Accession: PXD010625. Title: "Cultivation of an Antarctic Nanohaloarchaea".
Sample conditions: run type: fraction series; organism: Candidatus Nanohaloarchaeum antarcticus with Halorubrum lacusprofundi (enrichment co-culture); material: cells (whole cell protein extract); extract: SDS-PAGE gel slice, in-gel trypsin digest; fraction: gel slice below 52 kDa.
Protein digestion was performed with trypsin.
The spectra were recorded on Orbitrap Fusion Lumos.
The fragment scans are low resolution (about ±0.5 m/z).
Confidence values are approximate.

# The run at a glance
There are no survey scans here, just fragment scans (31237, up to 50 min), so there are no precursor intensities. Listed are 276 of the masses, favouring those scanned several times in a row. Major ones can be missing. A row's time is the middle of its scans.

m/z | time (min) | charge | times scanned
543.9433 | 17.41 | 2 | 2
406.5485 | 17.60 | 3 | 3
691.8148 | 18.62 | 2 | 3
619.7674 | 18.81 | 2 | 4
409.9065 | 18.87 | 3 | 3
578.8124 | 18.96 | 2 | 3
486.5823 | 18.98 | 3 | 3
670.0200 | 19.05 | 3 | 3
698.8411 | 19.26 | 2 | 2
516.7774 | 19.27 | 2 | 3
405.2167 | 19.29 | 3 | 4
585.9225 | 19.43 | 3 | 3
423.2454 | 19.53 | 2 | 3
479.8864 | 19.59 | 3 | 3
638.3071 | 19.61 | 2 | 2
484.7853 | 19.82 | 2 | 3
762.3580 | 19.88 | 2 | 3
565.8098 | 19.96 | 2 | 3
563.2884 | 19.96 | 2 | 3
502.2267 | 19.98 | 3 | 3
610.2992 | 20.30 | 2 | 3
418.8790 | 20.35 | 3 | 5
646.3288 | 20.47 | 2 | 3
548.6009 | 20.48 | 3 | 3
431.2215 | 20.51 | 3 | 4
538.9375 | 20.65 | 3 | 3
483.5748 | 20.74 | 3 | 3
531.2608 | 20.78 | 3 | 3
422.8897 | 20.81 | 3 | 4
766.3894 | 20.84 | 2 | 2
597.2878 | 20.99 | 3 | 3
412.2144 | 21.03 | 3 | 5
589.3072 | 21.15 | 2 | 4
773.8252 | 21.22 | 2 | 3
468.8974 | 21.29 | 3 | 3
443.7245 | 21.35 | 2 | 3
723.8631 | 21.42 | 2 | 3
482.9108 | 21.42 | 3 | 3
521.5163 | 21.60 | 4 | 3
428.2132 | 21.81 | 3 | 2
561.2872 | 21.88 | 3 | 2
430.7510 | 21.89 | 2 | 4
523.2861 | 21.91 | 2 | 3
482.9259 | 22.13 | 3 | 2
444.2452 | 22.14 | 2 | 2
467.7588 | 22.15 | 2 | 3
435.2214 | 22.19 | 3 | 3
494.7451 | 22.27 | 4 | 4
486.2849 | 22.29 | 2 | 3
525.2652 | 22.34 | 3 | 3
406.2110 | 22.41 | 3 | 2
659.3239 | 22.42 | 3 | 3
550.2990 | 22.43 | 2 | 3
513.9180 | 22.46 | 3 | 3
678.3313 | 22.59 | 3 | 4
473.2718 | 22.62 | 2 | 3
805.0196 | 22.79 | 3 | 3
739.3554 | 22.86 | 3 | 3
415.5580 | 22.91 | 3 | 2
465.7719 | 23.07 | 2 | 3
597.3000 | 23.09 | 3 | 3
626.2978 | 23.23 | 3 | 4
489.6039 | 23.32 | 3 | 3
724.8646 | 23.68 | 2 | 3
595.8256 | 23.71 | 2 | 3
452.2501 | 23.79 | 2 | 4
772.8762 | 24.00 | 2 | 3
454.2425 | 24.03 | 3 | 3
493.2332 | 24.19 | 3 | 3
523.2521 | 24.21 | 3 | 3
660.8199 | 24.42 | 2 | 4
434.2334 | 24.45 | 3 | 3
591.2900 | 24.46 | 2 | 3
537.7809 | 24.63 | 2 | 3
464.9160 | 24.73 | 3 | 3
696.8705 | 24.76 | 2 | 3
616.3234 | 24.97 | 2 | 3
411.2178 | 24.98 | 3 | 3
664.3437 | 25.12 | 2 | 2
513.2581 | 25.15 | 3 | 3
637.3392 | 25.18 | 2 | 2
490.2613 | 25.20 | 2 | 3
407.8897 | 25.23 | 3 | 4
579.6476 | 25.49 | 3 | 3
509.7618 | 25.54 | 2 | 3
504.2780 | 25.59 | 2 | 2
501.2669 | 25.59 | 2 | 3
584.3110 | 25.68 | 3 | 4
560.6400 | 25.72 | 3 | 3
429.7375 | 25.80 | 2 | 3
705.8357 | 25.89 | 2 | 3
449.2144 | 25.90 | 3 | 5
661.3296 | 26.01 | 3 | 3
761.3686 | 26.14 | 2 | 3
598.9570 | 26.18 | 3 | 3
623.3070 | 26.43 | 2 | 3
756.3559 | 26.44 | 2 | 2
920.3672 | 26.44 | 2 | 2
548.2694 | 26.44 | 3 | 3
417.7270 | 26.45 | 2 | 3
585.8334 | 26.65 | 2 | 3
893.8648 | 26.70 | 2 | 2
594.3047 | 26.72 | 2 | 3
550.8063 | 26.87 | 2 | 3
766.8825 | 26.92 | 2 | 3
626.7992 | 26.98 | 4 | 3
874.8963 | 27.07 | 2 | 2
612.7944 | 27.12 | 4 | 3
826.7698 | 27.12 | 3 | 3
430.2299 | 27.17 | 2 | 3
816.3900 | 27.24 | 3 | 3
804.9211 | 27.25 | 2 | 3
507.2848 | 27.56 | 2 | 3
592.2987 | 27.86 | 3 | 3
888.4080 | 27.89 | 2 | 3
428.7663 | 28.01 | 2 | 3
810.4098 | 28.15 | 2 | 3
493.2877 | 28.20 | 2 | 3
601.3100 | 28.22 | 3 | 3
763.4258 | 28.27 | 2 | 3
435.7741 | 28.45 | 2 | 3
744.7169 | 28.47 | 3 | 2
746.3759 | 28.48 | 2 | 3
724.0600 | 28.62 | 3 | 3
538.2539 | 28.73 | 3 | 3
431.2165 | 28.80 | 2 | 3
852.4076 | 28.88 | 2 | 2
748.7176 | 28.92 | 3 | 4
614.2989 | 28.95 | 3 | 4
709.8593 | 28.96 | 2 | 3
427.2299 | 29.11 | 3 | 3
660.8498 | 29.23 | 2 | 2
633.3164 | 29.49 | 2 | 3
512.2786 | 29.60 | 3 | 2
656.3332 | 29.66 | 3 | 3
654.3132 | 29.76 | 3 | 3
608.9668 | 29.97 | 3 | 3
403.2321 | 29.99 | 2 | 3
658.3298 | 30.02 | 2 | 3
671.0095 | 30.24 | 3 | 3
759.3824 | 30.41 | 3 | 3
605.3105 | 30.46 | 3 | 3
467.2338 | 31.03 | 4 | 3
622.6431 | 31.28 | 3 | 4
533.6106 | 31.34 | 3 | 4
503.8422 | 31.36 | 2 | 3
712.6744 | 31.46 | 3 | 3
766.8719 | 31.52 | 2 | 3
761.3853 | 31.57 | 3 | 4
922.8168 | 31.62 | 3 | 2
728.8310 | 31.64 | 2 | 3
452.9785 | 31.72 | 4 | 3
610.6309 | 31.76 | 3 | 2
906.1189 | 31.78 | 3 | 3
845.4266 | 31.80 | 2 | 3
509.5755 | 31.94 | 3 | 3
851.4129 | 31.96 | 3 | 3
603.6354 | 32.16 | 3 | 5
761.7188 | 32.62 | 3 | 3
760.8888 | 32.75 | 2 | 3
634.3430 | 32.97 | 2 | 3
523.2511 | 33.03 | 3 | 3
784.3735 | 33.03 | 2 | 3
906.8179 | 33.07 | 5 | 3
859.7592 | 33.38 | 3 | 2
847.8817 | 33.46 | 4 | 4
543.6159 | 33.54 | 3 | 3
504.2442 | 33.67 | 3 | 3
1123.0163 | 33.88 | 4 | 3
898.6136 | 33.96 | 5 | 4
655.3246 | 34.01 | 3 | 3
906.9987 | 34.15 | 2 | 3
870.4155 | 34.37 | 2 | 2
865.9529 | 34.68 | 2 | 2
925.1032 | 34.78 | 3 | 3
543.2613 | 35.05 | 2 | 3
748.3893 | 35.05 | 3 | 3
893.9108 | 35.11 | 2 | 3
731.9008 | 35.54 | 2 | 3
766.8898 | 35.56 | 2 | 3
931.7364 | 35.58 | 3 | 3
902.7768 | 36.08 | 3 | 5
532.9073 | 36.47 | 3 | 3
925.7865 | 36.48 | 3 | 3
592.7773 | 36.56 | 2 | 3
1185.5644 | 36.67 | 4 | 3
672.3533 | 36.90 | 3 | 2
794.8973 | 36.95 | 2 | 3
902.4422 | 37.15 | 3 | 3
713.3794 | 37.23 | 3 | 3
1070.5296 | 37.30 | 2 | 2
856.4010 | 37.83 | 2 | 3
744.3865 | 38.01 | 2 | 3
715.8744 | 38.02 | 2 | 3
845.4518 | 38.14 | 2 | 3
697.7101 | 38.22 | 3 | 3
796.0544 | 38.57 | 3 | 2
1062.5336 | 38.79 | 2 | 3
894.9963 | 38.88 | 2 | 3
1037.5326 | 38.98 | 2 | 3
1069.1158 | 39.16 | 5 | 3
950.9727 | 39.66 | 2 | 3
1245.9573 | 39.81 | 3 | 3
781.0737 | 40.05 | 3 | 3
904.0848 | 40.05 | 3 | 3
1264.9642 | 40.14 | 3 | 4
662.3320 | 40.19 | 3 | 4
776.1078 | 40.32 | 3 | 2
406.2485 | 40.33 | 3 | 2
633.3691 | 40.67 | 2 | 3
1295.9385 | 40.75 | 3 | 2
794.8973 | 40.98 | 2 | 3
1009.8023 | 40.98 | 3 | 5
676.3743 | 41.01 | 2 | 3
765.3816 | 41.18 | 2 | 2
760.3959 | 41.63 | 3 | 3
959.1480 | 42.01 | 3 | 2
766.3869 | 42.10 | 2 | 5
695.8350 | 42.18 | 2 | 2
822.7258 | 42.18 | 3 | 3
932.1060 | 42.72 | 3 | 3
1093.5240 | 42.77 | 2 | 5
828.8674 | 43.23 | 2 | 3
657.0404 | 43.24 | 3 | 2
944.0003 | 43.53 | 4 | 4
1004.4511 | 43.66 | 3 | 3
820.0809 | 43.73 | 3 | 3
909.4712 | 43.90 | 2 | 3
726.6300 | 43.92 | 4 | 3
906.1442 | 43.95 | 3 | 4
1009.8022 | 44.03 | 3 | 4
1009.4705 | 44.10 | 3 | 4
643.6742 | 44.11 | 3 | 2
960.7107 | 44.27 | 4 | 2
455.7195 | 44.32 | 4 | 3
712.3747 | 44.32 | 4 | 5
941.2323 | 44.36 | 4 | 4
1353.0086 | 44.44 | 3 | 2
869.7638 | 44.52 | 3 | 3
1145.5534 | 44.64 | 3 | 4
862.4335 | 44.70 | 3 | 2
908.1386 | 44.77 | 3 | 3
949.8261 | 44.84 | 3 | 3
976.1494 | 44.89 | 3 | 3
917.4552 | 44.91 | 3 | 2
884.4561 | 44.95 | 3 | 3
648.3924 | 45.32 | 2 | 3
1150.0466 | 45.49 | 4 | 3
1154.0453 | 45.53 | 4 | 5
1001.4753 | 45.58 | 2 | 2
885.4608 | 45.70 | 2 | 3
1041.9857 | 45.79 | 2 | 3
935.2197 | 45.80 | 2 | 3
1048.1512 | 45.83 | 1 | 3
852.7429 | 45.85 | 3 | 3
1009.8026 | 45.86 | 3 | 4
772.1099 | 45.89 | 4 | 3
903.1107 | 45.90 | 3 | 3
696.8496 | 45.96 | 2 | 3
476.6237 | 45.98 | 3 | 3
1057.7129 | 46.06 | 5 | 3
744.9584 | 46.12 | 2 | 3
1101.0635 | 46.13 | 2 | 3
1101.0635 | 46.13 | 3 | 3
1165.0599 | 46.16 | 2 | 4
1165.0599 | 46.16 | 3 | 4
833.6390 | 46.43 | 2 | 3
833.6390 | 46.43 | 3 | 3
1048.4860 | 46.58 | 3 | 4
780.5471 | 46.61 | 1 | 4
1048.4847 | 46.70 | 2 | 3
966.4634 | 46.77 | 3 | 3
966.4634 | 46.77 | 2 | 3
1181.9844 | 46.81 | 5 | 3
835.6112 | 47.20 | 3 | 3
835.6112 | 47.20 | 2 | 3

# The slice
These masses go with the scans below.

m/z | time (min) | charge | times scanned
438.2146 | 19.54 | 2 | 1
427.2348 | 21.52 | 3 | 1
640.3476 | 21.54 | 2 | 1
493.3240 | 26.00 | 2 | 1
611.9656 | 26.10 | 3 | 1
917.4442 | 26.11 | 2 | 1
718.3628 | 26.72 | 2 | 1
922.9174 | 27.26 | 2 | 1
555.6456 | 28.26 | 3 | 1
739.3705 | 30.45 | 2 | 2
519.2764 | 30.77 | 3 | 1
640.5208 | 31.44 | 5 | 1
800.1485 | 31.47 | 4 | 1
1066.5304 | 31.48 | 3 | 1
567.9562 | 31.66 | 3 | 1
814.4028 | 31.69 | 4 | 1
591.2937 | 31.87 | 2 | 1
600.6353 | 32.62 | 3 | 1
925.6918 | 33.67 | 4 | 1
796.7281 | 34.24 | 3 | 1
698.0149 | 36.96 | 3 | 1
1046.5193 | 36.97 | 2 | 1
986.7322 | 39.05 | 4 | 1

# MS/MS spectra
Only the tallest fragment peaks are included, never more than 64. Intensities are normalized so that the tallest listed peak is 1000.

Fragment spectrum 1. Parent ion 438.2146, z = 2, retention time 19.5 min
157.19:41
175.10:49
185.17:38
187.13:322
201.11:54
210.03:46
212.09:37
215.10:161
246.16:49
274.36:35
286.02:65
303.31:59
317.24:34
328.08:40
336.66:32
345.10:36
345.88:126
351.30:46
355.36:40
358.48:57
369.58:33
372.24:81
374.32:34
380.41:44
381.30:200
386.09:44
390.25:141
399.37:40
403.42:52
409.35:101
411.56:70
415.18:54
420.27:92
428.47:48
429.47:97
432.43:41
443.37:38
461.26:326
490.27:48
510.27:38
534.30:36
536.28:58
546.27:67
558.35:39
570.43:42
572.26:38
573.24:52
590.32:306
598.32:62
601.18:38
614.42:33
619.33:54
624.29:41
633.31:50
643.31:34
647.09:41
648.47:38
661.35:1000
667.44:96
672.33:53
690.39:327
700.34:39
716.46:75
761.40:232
Top candidate: DVAEASGAR, high, 99%
Annotation: 175.10 = y1; 187.13 = a2; 215.10 = b2; 246.16 = y2; 303.31 = y3; 372.24 = y4-18; 390.25 = y4; 415.18 = b4; 429.47 = prec-18^2+; 461.26 = y5; 572.26 = y6-18; 590.32 = y6; 643.31 = y7-18; 661.35 = y7

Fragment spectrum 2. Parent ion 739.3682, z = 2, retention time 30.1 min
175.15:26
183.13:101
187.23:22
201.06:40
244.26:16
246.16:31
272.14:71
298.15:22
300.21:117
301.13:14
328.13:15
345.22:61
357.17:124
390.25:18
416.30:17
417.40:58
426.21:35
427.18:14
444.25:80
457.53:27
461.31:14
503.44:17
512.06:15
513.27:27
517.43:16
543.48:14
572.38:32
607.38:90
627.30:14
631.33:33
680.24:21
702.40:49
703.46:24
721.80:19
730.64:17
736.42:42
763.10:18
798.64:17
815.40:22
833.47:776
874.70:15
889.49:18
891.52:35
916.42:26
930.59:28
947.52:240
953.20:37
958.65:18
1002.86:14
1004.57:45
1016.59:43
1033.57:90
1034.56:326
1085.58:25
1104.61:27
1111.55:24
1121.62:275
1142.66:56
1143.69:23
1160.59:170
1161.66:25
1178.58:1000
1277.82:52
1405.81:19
Top candidate: [+42.0106]-SAVGSSNPEYVVAR, high, 99%
Annotation: 175.15 = y1; 183.13 = b2-18; 201.06 = b2; 246.16 = y2; 272.14 = a3; 300.21 = b3; 345.22 = y3; 357.17 = b4; 417.40 = y7^2+; 426.21 = b5-18; 427.18 = b5-18 13C; 513.27 = b6-18; 607.38 = y5; 627.30 = b7-18; 736.42 = y6; 815.40 = y7-18; 833.47 = y7; 930.59 = y8-17; 947.52 = y8; 1034.56 = y9; 1104.61 = y10-17; 1121.62 = y10; 1160.59 = y11-18; 1178.58 = y11; 1277.82 = y12

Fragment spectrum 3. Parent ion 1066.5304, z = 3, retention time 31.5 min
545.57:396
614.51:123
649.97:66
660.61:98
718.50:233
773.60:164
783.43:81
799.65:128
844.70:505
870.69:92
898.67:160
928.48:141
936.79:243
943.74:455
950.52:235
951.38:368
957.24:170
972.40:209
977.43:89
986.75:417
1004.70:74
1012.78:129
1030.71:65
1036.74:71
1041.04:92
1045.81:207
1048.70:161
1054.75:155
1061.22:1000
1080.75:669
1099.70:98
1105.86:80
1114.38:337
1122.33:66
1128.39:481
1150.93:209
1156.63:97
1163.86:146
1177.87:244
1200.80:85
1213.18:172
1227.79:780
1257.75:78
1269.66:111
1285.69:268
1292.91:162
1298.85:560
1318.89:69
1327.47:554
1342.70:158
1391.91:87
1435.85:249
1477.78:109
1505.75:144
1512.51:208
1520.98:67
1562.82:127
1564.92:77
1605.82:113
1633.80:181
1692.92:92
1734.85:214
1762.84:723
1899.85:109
Top candidate: LRTNEGQVGGSGEGYGAEHAFHVALDKLER, high, 99%
Annotation: 545.57 = y4; 614.51 = b5; 649.97 = y11^2+; 660.61 = y5; 718.50 = y12^2+; 773.60 = y6; 799.65 = b7; 844.70 = y7; 898.67 = b8; 928.48 = y16^2+; 943.74 = y8; 950.52 = b19^2+; 957.24 = y17^2+; 1012.78 = b10 or y18-18^2+; 1080.75 = y9; 1099.70 = b11; 1122.33 = y21^2+; 1128.39 = b22^2+; 1150.93 = y22^2+; 1156.63 = b12; 1177.87 = b23^2+; 1213.18 = b24^2+; 1227.79 = y10; 1257.75 = a13; 1269.66 = b25^2+; 1285.69 = b13; 1292.91 = y25^2+; 1298.85 = y11; 1327.47 = b26^2+; 1342.70 = b14; 1435.85 = y12; 1505.75 = b15; 1512.51 = b29^2+; 1562.82 = b16; 1564.92 = y13; 1633.80 = b17; 1692.92 = y15; 1762.84 = b18; 1899.85 = b19

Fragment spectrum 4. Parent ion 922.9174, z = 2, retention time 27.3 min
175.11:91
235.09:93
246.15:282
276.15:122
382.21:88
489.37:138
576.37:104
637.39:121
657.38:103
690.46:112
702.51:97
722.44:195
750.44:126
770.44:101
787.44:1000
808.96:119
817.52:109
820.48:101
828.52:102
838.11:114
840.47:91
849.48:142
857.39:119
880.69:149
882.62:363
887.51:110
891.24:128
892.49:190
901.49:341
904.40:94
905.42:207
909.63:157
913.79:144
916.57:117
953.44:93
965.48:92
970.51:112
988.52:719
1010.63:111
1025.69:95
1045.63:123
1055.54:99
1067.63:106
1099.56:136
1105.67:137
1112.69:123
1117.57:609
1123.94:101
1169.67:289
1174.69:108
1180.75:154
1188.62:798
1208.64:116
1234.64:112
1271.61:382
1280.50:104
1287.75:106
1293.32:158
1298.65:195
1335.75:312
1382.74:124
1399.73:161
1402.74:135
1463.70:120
Top candidate: AYFQM[+15.9949]AESNPNSGGLSR, high, 99%
Annotation: 175.11 = y1; 235.09 = b2; 382.21 = b3; 489.37 = y5; 576.37 = y6; 657.38 = b5; 690.46 = y7; 770.44 = y8-17; 787.44 = y8; 857.39 = b7; 887.51 = y16^2+; 901.49 = y9; 970.51 = y10-18; 988.52 = y10; 1099.56 = y11-18; 1117.57 = y11; 1188.62 = y12; 1335.75 = y13; 1463.70 = y14

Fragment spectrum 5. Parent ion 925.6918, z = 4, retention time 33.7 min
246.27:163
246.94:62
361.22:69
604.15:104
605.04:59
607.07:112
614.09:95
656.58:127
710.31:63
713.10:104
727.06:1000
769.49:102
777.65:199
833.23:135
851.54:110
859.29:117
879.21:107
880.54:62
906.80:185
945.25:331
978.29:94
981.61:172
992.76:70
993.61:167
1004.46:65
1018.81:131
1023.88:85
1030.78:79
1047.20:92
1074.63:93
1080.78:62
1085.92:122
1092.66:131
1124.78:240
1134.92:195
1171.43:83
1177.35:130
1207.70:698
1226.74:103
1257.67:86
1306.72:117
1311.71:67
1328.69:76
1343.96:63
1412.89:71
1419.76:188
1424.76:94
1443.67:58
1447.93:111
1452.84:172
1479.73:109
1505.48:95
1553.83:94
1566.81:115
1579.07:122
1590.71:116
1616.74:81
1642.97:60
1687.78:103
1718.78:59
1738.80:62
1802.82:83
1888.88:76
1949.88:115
Top candidate: AVQFDAHGDRDVIEYGDFPDPEPDRGEVLVDVK, high, 99%
Annotation: 246.27 = y2; 361.22 = y3; 607.07 = b11^2+; 614.09 = y11^2+; 656.58 = b12^2+; 713.10 = b13^2+; 727.06 = y13^2+; 769.49 = b7; 777.65 = b14^2+; 833.23 = y15^2+; 859.29 = b15^2+; 906.80 = y16^2+; 945.25 = b17^2+; 992.76 = y18^2+; 1018.81 = b18^2+; 1023.88 = y27^3+; 1047.20 = y28^3+; 1085.92 = y29^3+; 1124.78 = b20^2+; 1134.92 = y30^3+; 1177.35 = y31^3+; 1226.74 = y11; 1311.71 = b12; 1343.96 = b24^2+; 1412.89 = b25-18^2+; 1424.76 = b13; 1452.84 = y13; 1553.83 = b14; 1718.78 = b31-18^2+; 1888.88 = b17

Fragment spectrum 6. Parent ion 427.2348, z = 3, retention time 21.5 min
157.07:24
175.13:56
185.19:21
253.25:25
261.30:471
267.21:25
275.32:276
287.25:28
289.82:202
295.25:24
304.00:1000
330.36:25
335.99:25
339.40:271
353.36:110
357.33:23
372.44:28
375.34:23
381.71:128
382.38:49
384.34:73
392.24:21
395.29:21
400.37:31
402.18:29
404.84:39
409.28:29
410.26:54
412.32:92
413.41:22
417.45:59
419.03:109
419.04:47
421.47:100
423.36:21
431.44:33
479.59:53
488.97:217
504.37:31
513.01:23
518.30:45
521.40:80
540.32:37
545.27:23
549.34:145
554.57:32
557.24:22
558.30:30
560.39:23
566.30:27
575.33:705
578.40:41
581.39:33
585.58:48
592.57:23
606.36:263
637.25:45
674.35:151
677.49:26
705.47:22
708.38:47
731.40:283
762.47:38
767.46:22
Top candidate: VRVGHGVGVDER, high, 99%
Annotation: 175.13 = y1; 275.32 = b5^2+; 304.00 = b6^2+ or y2; 353.36 = b7^2+; 381.71 = b8^2+; 395.29 = b4-17; 402.18 = y3-17; 412.32 = b4; 413.41 = b4 13C; 421.47 = prec-18^3+; 488.97 = b10^2+; 518.30 = y4; 521.40 = a5; 549.34 = b5; 557.24 = y5-18; 558.30 = y5-17; 575.33 = y5; 606.36 = b6; 674.35 = y6; 705.47 = b7; 731.40 = y7; 762.47 = b8

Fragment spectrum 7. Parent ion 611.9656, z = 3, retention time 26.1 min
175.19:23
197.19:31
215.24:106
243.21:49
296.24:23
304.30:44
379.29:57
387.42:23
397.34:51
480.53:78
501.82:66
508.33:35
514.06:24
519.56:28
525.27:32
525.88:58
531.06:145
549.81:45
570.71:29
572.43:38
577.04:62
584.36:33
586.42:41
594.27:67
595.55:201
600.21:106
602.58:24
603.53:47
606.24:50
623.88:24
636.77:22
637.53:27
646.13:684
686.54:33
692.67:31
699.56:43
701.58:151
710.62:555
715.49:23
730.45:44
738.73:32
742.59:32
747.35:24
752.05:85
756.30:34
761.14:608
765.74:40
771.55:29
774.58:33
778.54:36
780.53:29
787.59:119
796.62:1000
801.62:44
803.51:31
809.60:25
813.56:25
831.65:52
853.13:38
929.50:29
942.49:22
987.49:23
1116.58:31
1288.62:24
Top candidate: ELATETETGELAREER, high, 99%
Annotation: 175.19 = y1; 215.24 = a2; 243.21 = b2; 296.24 = b3-18; 304.30 = y2; 480.53 = y8^2+; 531.06 = y9^2+ or b10^2+; 595.55 = y10^2+; 646.13 = y11^2+; 701.58 = b13^2+ or y12-18^2+; 710.62 = y12^2+; 752.05 = y13-18^2+; 761.14 = y13^2+; 787.59 = y14-18^2+; 796.62 = y14^2+; 853.13 = y15^2+

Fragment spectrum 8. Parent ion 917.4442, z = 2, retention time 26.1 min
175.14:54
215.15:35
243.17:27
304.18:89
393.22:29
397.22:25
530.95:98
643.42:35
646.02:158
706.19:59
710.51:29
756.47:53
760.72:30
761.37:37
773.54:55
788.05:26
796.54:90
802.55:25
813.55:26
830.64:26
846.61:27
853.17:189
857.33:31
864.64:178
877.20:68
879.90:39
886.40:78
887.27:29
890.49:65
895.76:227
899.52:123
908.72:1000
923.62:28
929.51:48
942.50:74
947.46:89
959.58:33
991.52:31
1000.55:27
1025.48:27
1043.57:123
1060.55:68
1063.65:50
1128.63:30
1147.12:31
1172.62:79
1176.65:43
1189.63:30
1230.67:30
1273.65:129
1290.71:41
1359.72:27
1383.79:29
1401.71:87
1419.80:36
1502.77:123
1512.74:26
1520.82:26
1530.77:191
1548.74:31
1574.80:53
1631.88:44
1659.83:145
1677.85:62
The same neutral mass as scan 7, in a different charge state and at about the same time. The peaks in common include scan 7's b2, y1, y2, y11^2+, y12^2+, y14^2+ and y15^2+.
Top candidate: ELATETETGELAREER, high, 99%
Annotation: 175.14 = y1; 215.15 = a2; 243.17 = b2; 304.18 = y2; 397.22 = b4-18; 530.95 = y9^2+; 643.42 = y5-17; 646.02 = y11^2+; 710.51 = y12^2+; 773.54 = y6; 796.54 = y14^2+; 853.17 = y15^2+; 857.33 = b8-18; 908.72 = prec-18^2+; 942.50 = y8-17; 959.58 = y8; 1043.57 = y9-17 or b10-18; 1060.55 = y9; 1172.62 = y10-17; 1189.63 = y10; 1273.65 = y11-17; 1290.71 = y11; 1383.79 = b13-18; 1401.71 = b13; 1419.80 = y12; 1502.77 = y13-18 or a14; 1512.74 = b14-18; 1520.82 = y13; 1530.77 = b14; 1574.80 = y14-17; 1631.88 = a15; 1659.83 = b15

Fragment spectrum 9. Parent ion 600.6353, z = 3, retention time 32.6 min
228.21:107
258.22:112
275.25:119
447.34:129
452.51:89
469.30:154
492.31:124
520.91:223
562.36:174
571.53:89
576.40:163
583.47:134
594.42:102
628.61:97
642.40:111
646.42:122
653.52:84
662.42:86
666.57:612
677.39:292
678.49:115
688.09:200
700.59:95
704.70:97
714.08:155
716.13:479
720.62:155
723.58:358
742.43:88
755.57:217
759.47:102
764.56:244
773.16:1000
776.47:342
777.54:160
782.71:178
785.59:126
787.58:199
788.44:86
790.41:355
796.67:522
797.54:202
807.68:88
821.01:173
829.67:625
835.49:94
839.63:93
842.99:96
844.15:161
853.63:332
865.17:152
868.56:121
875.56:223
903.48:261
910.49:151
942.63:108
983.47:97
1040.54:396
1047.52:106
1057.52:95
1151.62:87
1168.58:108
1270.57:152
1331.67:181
Top candidate: AALNVYQHLLDDGDQK, high, 99%
Annotation: 228.21 = a3; 258.22 = y2-17; 275.25 = y2; 447.34 = y4; 452.51 = y8^2+; 469.30 = b5; 520.91 = y9^2+; 562.36 = y5 or b10^2+; 666.57 = y11^2+; 677.39 = y6 or b12^2+; 716.13 = y12^2+; 742.43 = b7-18; 773.16 = y13^2+; 790.41 = y7; 829.67 = y14^2+; 865.17 = y15^2+; 903.48 = y8; 1040.54 = y9; 1151.62 = y10-17; 1168.58 = y10; 1331.67 = y11

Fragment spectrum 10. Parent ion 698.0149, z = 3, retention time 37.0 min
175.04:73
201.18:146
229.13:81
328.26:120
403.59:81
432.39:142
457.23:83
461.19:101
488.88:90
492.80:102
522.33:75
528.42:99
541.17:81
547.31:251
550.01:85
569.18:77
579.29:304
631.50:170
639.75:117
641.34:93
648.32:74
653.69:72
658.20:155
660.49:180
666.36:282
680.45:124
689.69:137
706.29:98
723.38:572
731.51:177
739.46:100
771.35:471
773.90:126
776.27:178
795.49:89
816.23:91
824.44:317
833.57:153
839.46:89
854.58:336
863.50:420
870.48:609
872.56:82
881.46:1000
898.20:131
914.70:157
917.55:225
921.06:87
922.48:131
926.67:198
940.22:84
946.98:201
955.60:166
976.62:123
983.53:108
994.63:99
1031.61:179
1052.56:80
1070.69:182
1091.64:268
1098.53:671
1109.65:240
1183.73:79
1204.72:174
Top candidate: MPVEAGDAVLDLGTGSGYALR, high, 99%
Annotation: 175.04 = y1; 201.18 = a2; 229.13 = b2; 328.26 = b3; 457.23 = b4; 488.88 = y10-18^2+; 522.33 = y4; 550.01 = b11^2+; 579.29 = y5; 648.32 = y6-18; 666.36 = y6; 723.38 = y7; 771.35 = b8; 824.44 = y8; 863.50 = y9-18; 870.48 = b9; 881.46 = y9; 983.53 = b10; 994.63 = y10; 1098.53 = b11; 1109.65 = y11

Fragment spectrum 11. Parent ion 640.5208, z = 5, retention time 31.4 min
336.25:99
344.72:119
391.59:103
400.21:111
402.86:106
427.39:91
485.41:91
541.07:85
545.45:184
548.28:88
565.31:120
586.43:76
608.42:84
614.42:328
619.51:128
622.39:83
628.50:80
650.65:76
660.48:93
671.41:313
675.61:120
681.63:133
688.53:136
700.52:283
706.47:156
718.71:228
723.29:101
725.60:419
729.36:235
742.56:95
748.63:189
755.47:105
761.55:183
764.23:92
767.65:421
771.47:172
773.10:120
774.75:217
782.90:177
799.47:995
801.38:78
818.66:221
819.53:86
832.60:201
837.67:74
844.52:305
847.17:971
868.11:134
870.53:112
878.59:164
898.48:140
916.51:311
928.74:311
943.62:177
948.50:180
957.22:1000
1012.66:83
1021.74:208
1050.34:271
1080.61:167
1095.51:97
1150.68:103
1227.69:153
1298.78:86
Top candidate: LRTNEGQVGGSGEGYGAEHAFHVALDKLER at M+1, high, 99%
Annotation: 336.25 = b6^2+; 400.21 = b7^2+ or y3-17; 485.41 = b4; 541.07 = y9^2+; 545.45 = y4; 565.31 = y15^3+; 586.43 = a5; 614.42 = b5; 660.48 = y5; 671.41 = b6; 755.47 = y6-18; 767.65 = y22^3+; 771.47 = a7; 773.10 = b16-18^2+; 799.47 = b7; 818.66 = y14^2+; 844.52 = y7; 847.17 = y15^2+; 870.53 = a8; 898.48 = b8; 928.74 = y16^2+; 943.62 = y8; 957.22 = y17^2+; 1012.66 = b10 or y18-18^2+; 1021.74 = y18^2+; 1050.34 = y19^2+; 1080.61 = y9; 1150.68 = y22^2+; 1227.69 = y10; 1298.78 = y11

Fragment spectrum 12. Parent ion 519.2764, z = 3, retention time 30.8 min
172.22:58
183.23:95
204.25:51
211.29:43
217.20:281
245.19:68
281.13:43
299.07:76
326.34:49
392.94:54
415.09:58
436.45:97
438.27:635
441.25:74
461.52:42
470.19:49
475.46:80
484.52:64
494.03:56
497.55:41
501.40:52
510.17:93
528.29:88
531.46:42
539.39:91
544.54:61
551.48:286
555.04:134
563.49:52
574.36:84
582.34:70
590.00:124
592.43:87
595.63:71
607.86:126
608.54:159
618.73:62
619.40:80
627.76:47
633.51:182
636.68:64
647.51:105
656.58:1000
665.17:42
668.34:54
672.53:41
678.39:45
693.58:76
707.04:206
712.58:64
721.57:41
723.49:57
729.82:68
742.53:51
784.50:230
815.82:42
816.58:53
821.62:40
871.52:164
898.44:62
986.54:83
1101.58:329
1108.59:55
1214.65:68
Top candidate: MIPIDDSPIVRDGK, high, 99%
Annotation: 204.25 = y2; 217.20 = a2; 245.19 = b2; 392.94 = y7^2+; 436.45 = y8^2+; 438.27 = y12^3+; 494.03 = y9^2+; 551.48 = y10^2+; 574.36 = y5; 607.86 = y11^2+; 619.40 = b11^2+; 647.51 = y12-18^2+; 656.58 = y12^2+; 784.50 = y7; 871.52 = y8; 986.54 = y9; 1101.58 = y10; 1214.65 = y11

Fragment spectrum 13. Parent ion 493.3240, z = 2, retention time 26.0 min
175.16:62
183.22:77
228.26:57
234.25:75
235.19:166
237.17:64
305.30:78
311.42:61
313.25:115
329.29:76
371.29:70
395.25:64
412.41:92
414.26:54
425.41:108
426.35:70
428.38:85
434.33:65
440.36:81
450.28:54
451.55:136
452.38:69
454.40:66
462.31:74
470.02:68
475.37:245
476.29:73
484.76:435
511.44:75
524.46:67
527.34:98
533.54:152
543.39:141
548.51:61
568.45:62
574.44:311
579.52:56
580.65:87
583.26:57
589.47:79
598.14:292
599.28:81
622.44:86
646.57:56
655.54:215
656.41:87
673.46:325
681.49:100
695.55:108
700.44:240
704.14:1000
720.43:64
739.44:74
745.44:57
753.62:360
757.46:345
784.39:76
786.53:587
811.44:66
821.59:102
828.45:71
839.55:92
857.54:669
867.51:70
Top candidate: KALVVGIASK, high, 99%
Annotation: 183.22 = b2-17; 234.25 = y2; 305.30 = y3; 313.25 = b3; 395.25 = b4-17; 412.41 = b4; 475.37 = y5; 476.29 = y5 13C; 484.76 = prec-18^2+; 511.44 = b5; 568.45 = b6; 574.44 = y6; 673.46 = y7; 681.49 = b7; 786.53 = y8; 821.59 = b9-18; 839.55 = b9; 857.54 = y9

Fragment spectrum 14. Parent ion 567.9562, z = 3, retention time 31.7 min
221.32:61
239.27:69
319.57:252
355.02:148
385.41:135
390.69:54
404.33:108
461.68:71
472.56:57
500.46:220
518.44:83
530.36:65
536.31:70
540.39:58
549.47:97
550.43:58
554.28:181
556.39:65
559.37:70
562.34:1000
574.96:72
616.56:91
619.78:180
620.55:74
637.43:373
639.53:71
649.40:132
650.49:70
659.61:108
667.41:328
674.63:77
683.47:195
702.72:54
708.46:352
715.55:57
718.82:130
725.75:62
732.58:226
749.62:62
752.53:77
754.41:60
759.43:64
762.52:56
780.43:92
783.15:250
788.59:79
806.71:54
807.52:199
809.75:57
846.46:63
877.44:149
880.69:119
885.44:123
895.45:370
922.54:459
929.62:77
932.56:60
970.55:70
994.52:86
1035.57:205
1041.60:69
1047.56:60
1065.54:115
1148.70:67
Top candidate: HTDAELIDVAHDLPR, high, 99%
Annotation: 239.27 = b2; 355.02 = y6^2+; 385.41 = y3; 390.69 = b7^2+; 404.33 = y7^2+; 500.46 = y4; 518.44 = y9^2+; 536.31 = b5-18; 554.28 = b5; 562.34 = prec-18^3+; 574.96 = y10^2+; 637.43 = y5; 639.53 = y11^2+; 649.40 = b6-18; 650.49 = b6-18 13C; 659.61 = b12^2+; 667.41 = b6; 708.46 = y6; 732.58 = y13^2+; 762.52 = b7-18; 780.43 = b7; 783.15 = y14^2+; 807.52 = y7; 877.44 = b8-18; 895.45 = b8; 922.54 = y8; 994.52 = b9; 1035.57 = y9; 1047.56 = b10-18; 1065.54 = b10; 1148.70 = y10

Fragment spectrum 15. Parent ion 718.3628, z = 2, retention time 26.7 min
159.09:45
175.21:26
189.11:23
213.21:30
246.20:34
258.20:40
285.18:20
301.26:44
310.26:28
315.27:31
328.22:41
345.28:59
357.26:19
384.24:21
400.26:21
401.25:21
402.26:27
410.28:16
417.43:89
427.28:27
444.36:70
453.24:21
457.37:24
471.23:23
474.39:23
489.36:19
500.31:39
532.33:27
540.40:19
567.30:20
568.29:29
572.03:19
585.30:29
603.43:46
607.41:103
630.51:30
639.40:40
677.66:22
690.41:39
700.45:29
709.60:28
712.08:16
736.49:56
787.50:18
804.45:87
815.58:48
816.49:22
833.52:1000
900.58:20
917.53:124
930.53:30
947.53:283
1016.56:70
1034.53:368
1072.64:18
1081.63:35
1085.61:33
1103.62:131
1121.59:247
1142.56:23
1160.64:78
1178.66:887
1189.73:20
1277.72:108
Relative to scan 2, the neutral mass is about 42.01 Da lighter. The peaks in common include that scan's y6, y7, y7^2+, y8, y9, y10, y11 and y12. Moved by the same mass: scan 2's b2 to 159.09, b3 to 258.20, b4 to 315.27.
Top candidate: SAVGSSNPEYVVAR, high, 99%
Annotation: 159.09 = b2; 175.21 = y1; 246.20 = y2; 258.20 = b3; 315.27 = b4; 328.22 = y3-17; 345.28 = y3; 384.24 = b5-18; 402.26 = b5; 417.43 = y7^2+; 427.28 = y4-17; 444.36 = y4; 471.23 = b6-18; 474.39 = y8^2+; 489.36 = b6; 585.30 = b7-18; 603.43 = b7; 607.41 = y5; 639.40 = y12^2+; 700.45 = b8; 709.60 = prec-18^2+; 736.49 = y6; 815.58 = y7-18; 833.52 = y7; 930.53 = y8-17; 947.53 = y8; 1016.56 = y9-18; 1034.53 = y9; 1103.62 = y10-18; 1121.59 = y10; 1160.64 = y11-18; 1178.66 = y11; 1277.72 = y12

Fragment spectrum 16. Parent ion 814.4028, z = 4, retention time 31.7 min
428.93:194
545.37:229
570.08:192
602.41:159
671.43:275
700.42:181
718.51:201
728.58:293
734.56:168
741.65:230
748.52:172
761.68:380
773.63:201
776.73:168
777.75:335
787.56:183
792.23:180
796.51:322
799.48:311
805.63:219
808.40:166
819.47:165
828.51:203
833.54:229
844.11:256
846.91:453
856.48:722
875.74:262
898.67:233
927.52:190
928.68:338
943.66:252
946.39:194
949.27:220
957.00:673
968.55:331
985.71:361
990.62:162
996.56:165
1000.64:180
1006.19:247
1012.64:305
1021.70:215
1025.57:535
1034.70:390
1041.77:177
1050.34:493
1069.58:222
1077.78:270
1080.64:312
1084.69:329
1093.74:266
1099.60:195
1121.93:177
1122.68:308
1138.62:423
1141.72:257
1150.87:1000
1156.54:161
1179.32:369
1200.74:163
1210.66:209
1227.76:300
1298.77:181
Top candidate: [+57.0215]-LRTNEGQVGGSGEGYGAEHAFHVALDKLER, low, 40% / LRTNE[+57.0215]GQVGGSGEGYGAEHAFHVALDKLER, very low, 20%
Too few site-determining ions to place the modification firmly.
Annotation (top candidate): 428.93 = b7^2+; 545.37 = y4; 671.43 = b5; 718.51 = y12^2+; 728.58 = b6; 773.63 = y6 or b15-17^2+; 828.51 = a7 or b24^3+; 846.91 = y15^2+; 856.48 = b7; 928.68 = y16^2+; 943.66 = y8; 957.00 = y17^2+; 1012.64 = b9; 1021.70 = y18^2+; 1050.34 = y19^2+; 1069.58 = b10; 1080.64 = y9; 1093.74 = y20^2+; 1138.62 = b11-18; 1150.87 = y22^2+; 1156.54 = b22^2+ or b11; 1227.76 = y10; 1298.77 = y11

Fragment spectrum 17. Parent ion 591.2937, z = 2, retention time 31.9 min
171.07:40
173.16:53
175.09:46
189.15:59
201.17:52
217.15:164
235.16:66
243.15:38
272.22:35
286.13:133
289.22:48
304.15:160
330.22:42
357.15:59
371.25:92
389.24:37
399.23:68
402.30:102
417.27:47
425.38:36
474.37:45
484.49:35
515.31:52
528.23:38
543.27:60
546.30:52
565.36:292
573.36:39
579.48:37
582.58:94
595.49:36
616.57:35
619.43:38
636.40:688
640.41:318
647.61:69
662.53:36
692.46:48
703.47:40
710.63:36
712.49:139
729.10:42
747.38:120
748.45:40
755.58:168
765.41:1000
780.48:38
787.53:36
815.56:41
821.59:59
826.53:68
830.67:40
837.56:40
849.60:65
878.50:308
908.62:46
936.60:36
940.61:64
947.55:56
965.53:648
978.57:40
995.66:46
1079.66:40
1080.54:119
Top candidate: TDSLEAYLNR, high, 99%
Annotation: 175.09 = y1; 189.15 = a2; 217.15 = b2; 272.22 = y2-17; 286.13 = b3-18; 289.22 = y2; 304.15 = b3; 389.24 = a4; 399.23 = b4-18; 402.30 = y3; 417.27 = b4; 528.23 = b5-18; 546.30 = b5; 565.36 = y4; 582.58 = prec-18^2+; 619.43 = y5-17; 636.40 = y5; 747.38 = y6-18; 765.41 = y6; 780.48 = b7; 878.50 = y7; 947.55 = y8-18; 965.53 = y8; 1080.54 = y9

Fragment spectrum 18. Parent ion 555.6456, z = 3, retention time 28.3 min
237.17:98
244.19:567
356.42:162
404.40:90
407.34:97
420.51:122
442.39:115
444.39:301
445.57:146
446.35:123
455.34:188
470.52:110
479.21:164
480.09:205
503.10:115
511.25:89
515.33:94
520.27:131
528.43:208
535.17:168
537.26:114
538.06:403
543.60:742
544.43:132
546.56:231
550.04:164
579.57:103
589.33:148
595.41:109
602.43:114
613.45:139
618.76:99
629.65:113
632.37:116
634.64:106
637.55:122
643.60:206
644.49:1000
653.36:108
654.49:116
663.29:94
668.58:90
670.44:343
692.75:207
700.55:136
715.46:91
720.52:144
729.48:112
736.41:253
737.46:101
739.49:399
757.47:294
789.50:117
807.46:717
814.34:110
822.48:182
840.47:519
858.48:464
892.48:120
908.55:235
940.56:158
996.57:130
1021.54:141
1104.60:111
Top candidate: KVQVTGGSTYTVSIPK, high, 99%
Annotation: 244.19 = y2; 404.40 = y7^2+; 444.39 = y4; 455.34 = b4; 511.25 = b10^2+; 528.43 = a5; 595.41 = b6-18; 613.45 = b6; 644.49 = y6; 653.36 = b7-17; 670.44 = b7; 739.49 = b8-18; 757.47 = b8; 789.50 = y7-18; 807.46 = y7; 840.47 = b9-18; 858.48 = b9; 908.55 = y8; 1021.54 = b10; 1104.60 = b11-18

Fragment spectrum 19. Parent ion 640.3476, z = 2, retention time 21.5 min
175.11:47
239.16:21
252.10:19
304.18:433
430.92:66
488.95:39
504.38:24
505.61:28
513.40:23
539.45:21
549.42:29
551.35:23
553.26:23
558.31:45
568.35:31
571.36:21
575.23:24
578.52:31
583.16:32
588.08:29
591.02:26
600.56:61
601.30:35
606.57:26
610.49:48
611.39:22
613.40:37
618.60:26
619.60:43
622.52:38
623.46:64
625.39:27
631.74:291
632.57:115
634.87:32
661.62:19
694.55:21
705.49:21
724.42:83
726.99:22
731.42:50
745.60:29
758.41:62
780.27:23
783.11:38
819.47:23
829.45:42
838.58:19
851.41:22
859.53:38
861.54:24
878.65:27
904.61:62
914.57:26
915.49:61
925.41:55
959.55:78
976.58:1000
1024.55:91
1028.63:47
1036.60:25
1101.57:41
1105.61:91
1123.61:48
Same neutral mass as scan 6, in a different charge state and at about the same time. Recurring here: that scan's b5, b7, y1, y5 and y7.
Top candidate: VRVGHGVGVDER, high, 99%
Annotation: 175.11 = y1; 239.16 = b2-17; 304.18 = y2; 549.42 = b5; 558.31 = y5-17; 575.23 = y5; 705.49 = b7; 731.42 = y7; 851.41 = y8-17; 861.54 = b9; 925.41 = y9; 959.55 = b10-17; 976.58 = b10; 1024.55 = y10; 1105.61 = b11

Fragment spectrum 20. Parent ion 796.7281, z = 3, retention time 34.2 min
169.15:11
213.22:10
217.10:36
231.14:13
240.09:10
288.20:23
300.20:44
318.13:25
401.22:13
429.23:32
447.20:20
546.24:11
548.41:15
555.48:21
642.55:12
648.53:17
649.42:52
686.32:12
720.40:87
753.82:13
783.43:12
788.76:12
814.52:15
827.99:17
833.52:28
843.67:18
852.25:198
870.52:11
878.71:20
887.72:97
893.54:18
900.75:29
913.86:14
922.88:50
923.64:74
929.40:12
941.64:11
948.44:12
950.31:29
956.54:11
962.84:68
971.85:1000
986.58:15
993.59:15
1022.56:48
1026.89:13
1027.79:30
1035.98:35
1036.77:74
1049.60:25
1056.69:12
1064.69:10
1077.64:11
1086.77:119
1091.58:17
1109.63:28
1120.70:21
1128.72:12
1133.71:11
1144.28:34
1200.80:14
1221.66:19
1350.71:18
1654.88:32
Top candidate: TDTEPAAPVRETAESIATMEIR, high, 99%
Annotation: 217.10 = b2; 288.20 = y2; 300.20 = b3-18; 318.13 = b3; 429.23 = b4-18; 649.42 = y5; 720.40 = y6; 833.52 = y7; 852.25 = y15^2+; 878.71 = y16-18^2+; 887.72 = y16^2+; 922.88 = y17^2+; 971.85 = y18^2+; 1035.98 = y19^2+; 1049.60 = y9; 1086.77 = y20^2+; 1120.70 = y10; 1144.28 = y21^2+; 1221.66 = y11; 1350.71 = y12

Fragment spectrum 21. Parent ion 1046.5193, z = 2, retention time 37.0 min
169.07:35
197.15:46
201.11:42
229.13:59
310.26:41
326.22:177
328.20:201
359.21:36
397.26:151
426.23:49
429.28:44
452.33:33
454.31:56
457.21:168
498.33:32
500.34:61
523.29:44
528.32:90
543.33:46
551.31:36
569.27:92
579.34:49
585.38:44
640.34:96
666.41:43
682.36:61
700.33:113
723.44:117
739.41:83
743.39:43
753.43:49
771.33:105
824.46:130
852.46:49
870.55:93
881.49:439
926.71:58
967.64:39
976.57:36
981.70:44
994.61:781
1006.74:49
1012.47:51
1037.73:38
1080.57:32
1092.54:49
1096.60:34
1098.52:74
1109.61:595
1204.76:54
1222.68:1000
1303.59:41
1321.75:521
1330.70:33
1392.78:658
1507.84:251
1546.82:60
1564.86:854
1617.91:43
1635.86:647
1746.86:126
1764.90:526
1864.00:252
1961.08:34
Same neutral mass as scan 10, in a different charge state and at about the same time. The peaks in common include scan 10's b11, y5, y6, y7, y8, y9, y10 and y11.
Top candidate: MPVEAGDAVLDLGTGSGYALR, high, 99%
Annotation: 201.11 = a2; 229.13 = b2; 310.26 = b3-18; 328.20 = b3; 359.21 = y3; 429.28 = a4; 457.21 = b4; 500.34 = a5; 528.32 = b5; 579.34 = y5; 585.38 = b6; 666.41 = y6; 682.36 = b7-18; 700.33 = b7; 723.44 = y7; 743.39 = a8; 753.43 = b8-18; 771.33 = b8; 824.46 = y8; 852.46 = b9-18; 870.55 = b9; 881.49 = y9; 976.57 = y10-18; 994.61 = y10; 1037.73 = prec-18^2+; 1080.57 = b11-18; 1092.54 = y11-17; 1098.52 = b11; 1109.61 = y11; 1204.76 = y12-18; 1222.68 = y12; 1303.59 = y13-18; 1321.75 = y13; 1392.78 = y14; 1507.84 = y15; 1546.82 = y16-18; 1564.86 = y16; 1617.91 = y17-18; 1635.86 = y17; 1746.86 = y18-18; 1764.90 = y18; 1864.00 = y19; 1961.08 = y20

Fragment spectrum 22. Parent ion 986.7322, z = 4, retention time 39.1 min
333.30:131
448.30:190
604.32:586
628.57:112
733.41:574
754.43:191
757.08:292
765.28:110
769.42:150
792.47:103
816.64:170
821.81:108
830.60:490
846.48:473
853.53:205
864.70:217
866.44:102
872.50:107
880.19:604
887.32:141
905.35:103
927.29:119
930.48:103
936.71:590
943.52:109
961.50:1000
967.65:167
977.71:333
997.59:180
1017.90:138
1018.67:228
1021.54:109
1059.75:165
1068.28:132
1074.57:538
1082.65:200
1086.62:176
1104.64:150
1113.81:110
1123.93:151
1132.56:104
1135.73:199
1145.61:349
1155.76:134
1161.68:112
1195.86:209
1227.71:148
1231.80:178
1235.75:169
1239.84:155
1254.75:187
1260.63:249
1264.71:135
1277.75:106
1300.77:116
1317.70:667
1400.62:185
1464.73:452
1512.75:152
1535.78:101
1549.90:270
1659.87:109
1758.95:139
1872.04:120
Top candidate: VVIRKEEIDGDEEFVLYTEGSAFGDALDIEGVDASR, high, 99%
Annotation: 333.30 = y3; 448.30 = y4; 604.32 = y6; 733.41 = y7; 757.08 = b13^2+; 830.60 = b14^2+; 846.48 = y8; 880.19 = b15^2+; 905.35 = y18^2+; 936.71 = b16^2+; 943.52 = y9-18; 961.50 = y9; 967.65 = b8; 1059.75 = b18-18^2+; 1074.57 = y10; 1082.65 = b9; 1145.61 = y11; 1161.68 = b20^2+; 1231.80 = b22-18^2+; 1254.75 = b11; 1260.63 = y12; 1317.70 = y13; 1400.62 = b25^2+; 1464.73 = y14; 1512.75 = b13; 1535.78 = y15; 1549.90 = b28^2+; 1659.87 = b14; 1758.95 = b15; 1872.04 = b16

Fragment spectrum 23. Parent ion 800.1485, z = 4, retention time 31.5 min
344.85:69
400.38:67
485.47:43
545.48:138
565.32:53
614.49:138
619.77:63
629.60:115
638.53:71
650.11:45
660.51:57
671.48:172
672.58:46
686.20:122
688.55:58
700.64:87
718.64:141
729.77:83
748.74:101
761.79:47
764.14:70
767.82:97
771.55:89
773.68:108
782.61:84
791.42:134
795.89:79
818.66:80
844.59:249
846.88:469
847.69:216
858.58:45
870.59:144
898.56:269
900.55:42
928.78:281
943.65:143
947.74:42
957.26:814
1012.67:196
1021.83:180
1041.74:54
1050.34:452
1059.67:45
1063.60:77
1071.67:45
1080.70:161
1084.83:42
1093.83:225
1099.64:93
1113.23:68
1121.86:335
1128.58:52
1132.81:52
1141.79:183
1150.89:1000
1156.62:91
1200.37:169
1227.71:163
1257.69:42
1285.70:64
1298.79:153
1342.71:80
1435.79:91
The same neutral mass as scan 3, in a different charge state and at about the same time. Recurring here: that scan's y11, y11^2+, y12, y12^2+, y16^2+, y17^2+, y21^2+ and y22^2+.
Top candidate: LRTNEGQVGGSGEGYGAEHAFHVALDKLER, high, 99%
Annotation: 485.47 = b4; 545.48 = y4; 614.49 = b5 or y10^2+; 638.53 = y17^3+; 650.11 = y11^2+; 660.51 = y5; 671.48 = b6; 672.58 = b6 13C; 718.64 = y12^2+; 729.77 = y20^3+; 748.74 = y21^3+; 767.82 = y22^3+; 773.68 = y6 or b16-17^2+; 795.89 = prec-18^4+; 818.66 = y14^2+; 844.59 = y7; 846.88 = y15^2+ or b25^3+; 870.59 = a8; 898.56 = b8; 928.78 = y16^2+; 943.65 = y8; 957.26 = y17^2+; 1012.67 = b10 or y18-18^2+; 1021.83 = y18^2+; 1050.34 = y19^2+; 1059.67 = b21^2+; 1063.60 = y9-17; 1071.67 = a11; 1080.70 = y9; 1093.83 = y20^2+; 1099.64 = b11; 1113.23 = y21-18^2+; 1121.86 = y21^2+; 1141.79 = y22-18^2+; 1150.89 = y22^2+; 1156.62 = b12; 1200.37 = y23^2+; 1227.71 = y10; 1257.69 = a13; 1285.70 = b13; 1298.79 = y11; 1342.71 = b14; 1435.79 = y12

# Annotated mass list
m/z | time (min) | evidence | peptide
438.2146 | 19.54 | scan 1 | DVAEASGAR
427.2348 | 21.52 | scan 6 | VRVGHGVGVDER
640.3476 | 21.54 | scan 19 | VRVGHGVGVDER
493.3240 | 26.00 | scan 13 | KALVVGIASK
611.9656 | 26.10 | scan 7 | ELATETETGELAREER
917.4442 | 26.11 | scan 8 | ELATETETGELAREER
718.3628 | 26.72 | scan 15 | SAVGSSNPEYVVAR
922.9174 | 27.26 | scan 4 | AYFQM[+15.9949]AESNPNSGGLSR
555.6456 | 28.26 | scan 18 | KVQVTGGSTYTVSIPK
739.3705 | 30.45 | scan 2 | [+42.0106]-SAVGSSNPEYVVAR
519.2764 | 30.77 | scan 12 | MIPIDDSPIVRDGK
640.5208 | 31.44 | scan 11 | LRTNEGQVGGSGEGYGAEHAFHVALDKLER at M+1
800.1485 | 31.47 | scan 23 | LRTNEGQVGGSGEGYGAEHAFHVALDKLER
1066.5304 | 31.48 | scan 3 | LRTNEGQVGGSGEGYGAEHAFHVALDKLER
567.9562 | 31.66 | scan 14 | HTDAELIDVAHDLPR
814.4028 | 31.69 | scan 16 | [+57.0215]-LRTNEGQVGGSGEGYGAEHAFHVALDKLER (only a guess)
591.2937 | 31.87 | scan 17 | TDSLEAYLNR
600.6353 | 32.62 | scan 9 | AALNVYQHLLDDGDQK
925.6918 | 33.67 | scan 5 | AVQFDAHGDRDVIEYGDFPDPEPDRGEVLVDVK
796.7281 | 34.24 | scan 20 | TDTEPAAPVRETAESIATMEIR
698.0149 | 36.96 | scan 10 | MPVEAGDAVLDLGTGSGYALR
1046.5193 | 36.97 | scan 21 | MPVEAGDAVLDLGTGSGYALR
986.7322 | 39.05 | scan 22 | VVIRKEEIDGDEEFVLYTEGSAFGDALDIEGVDASR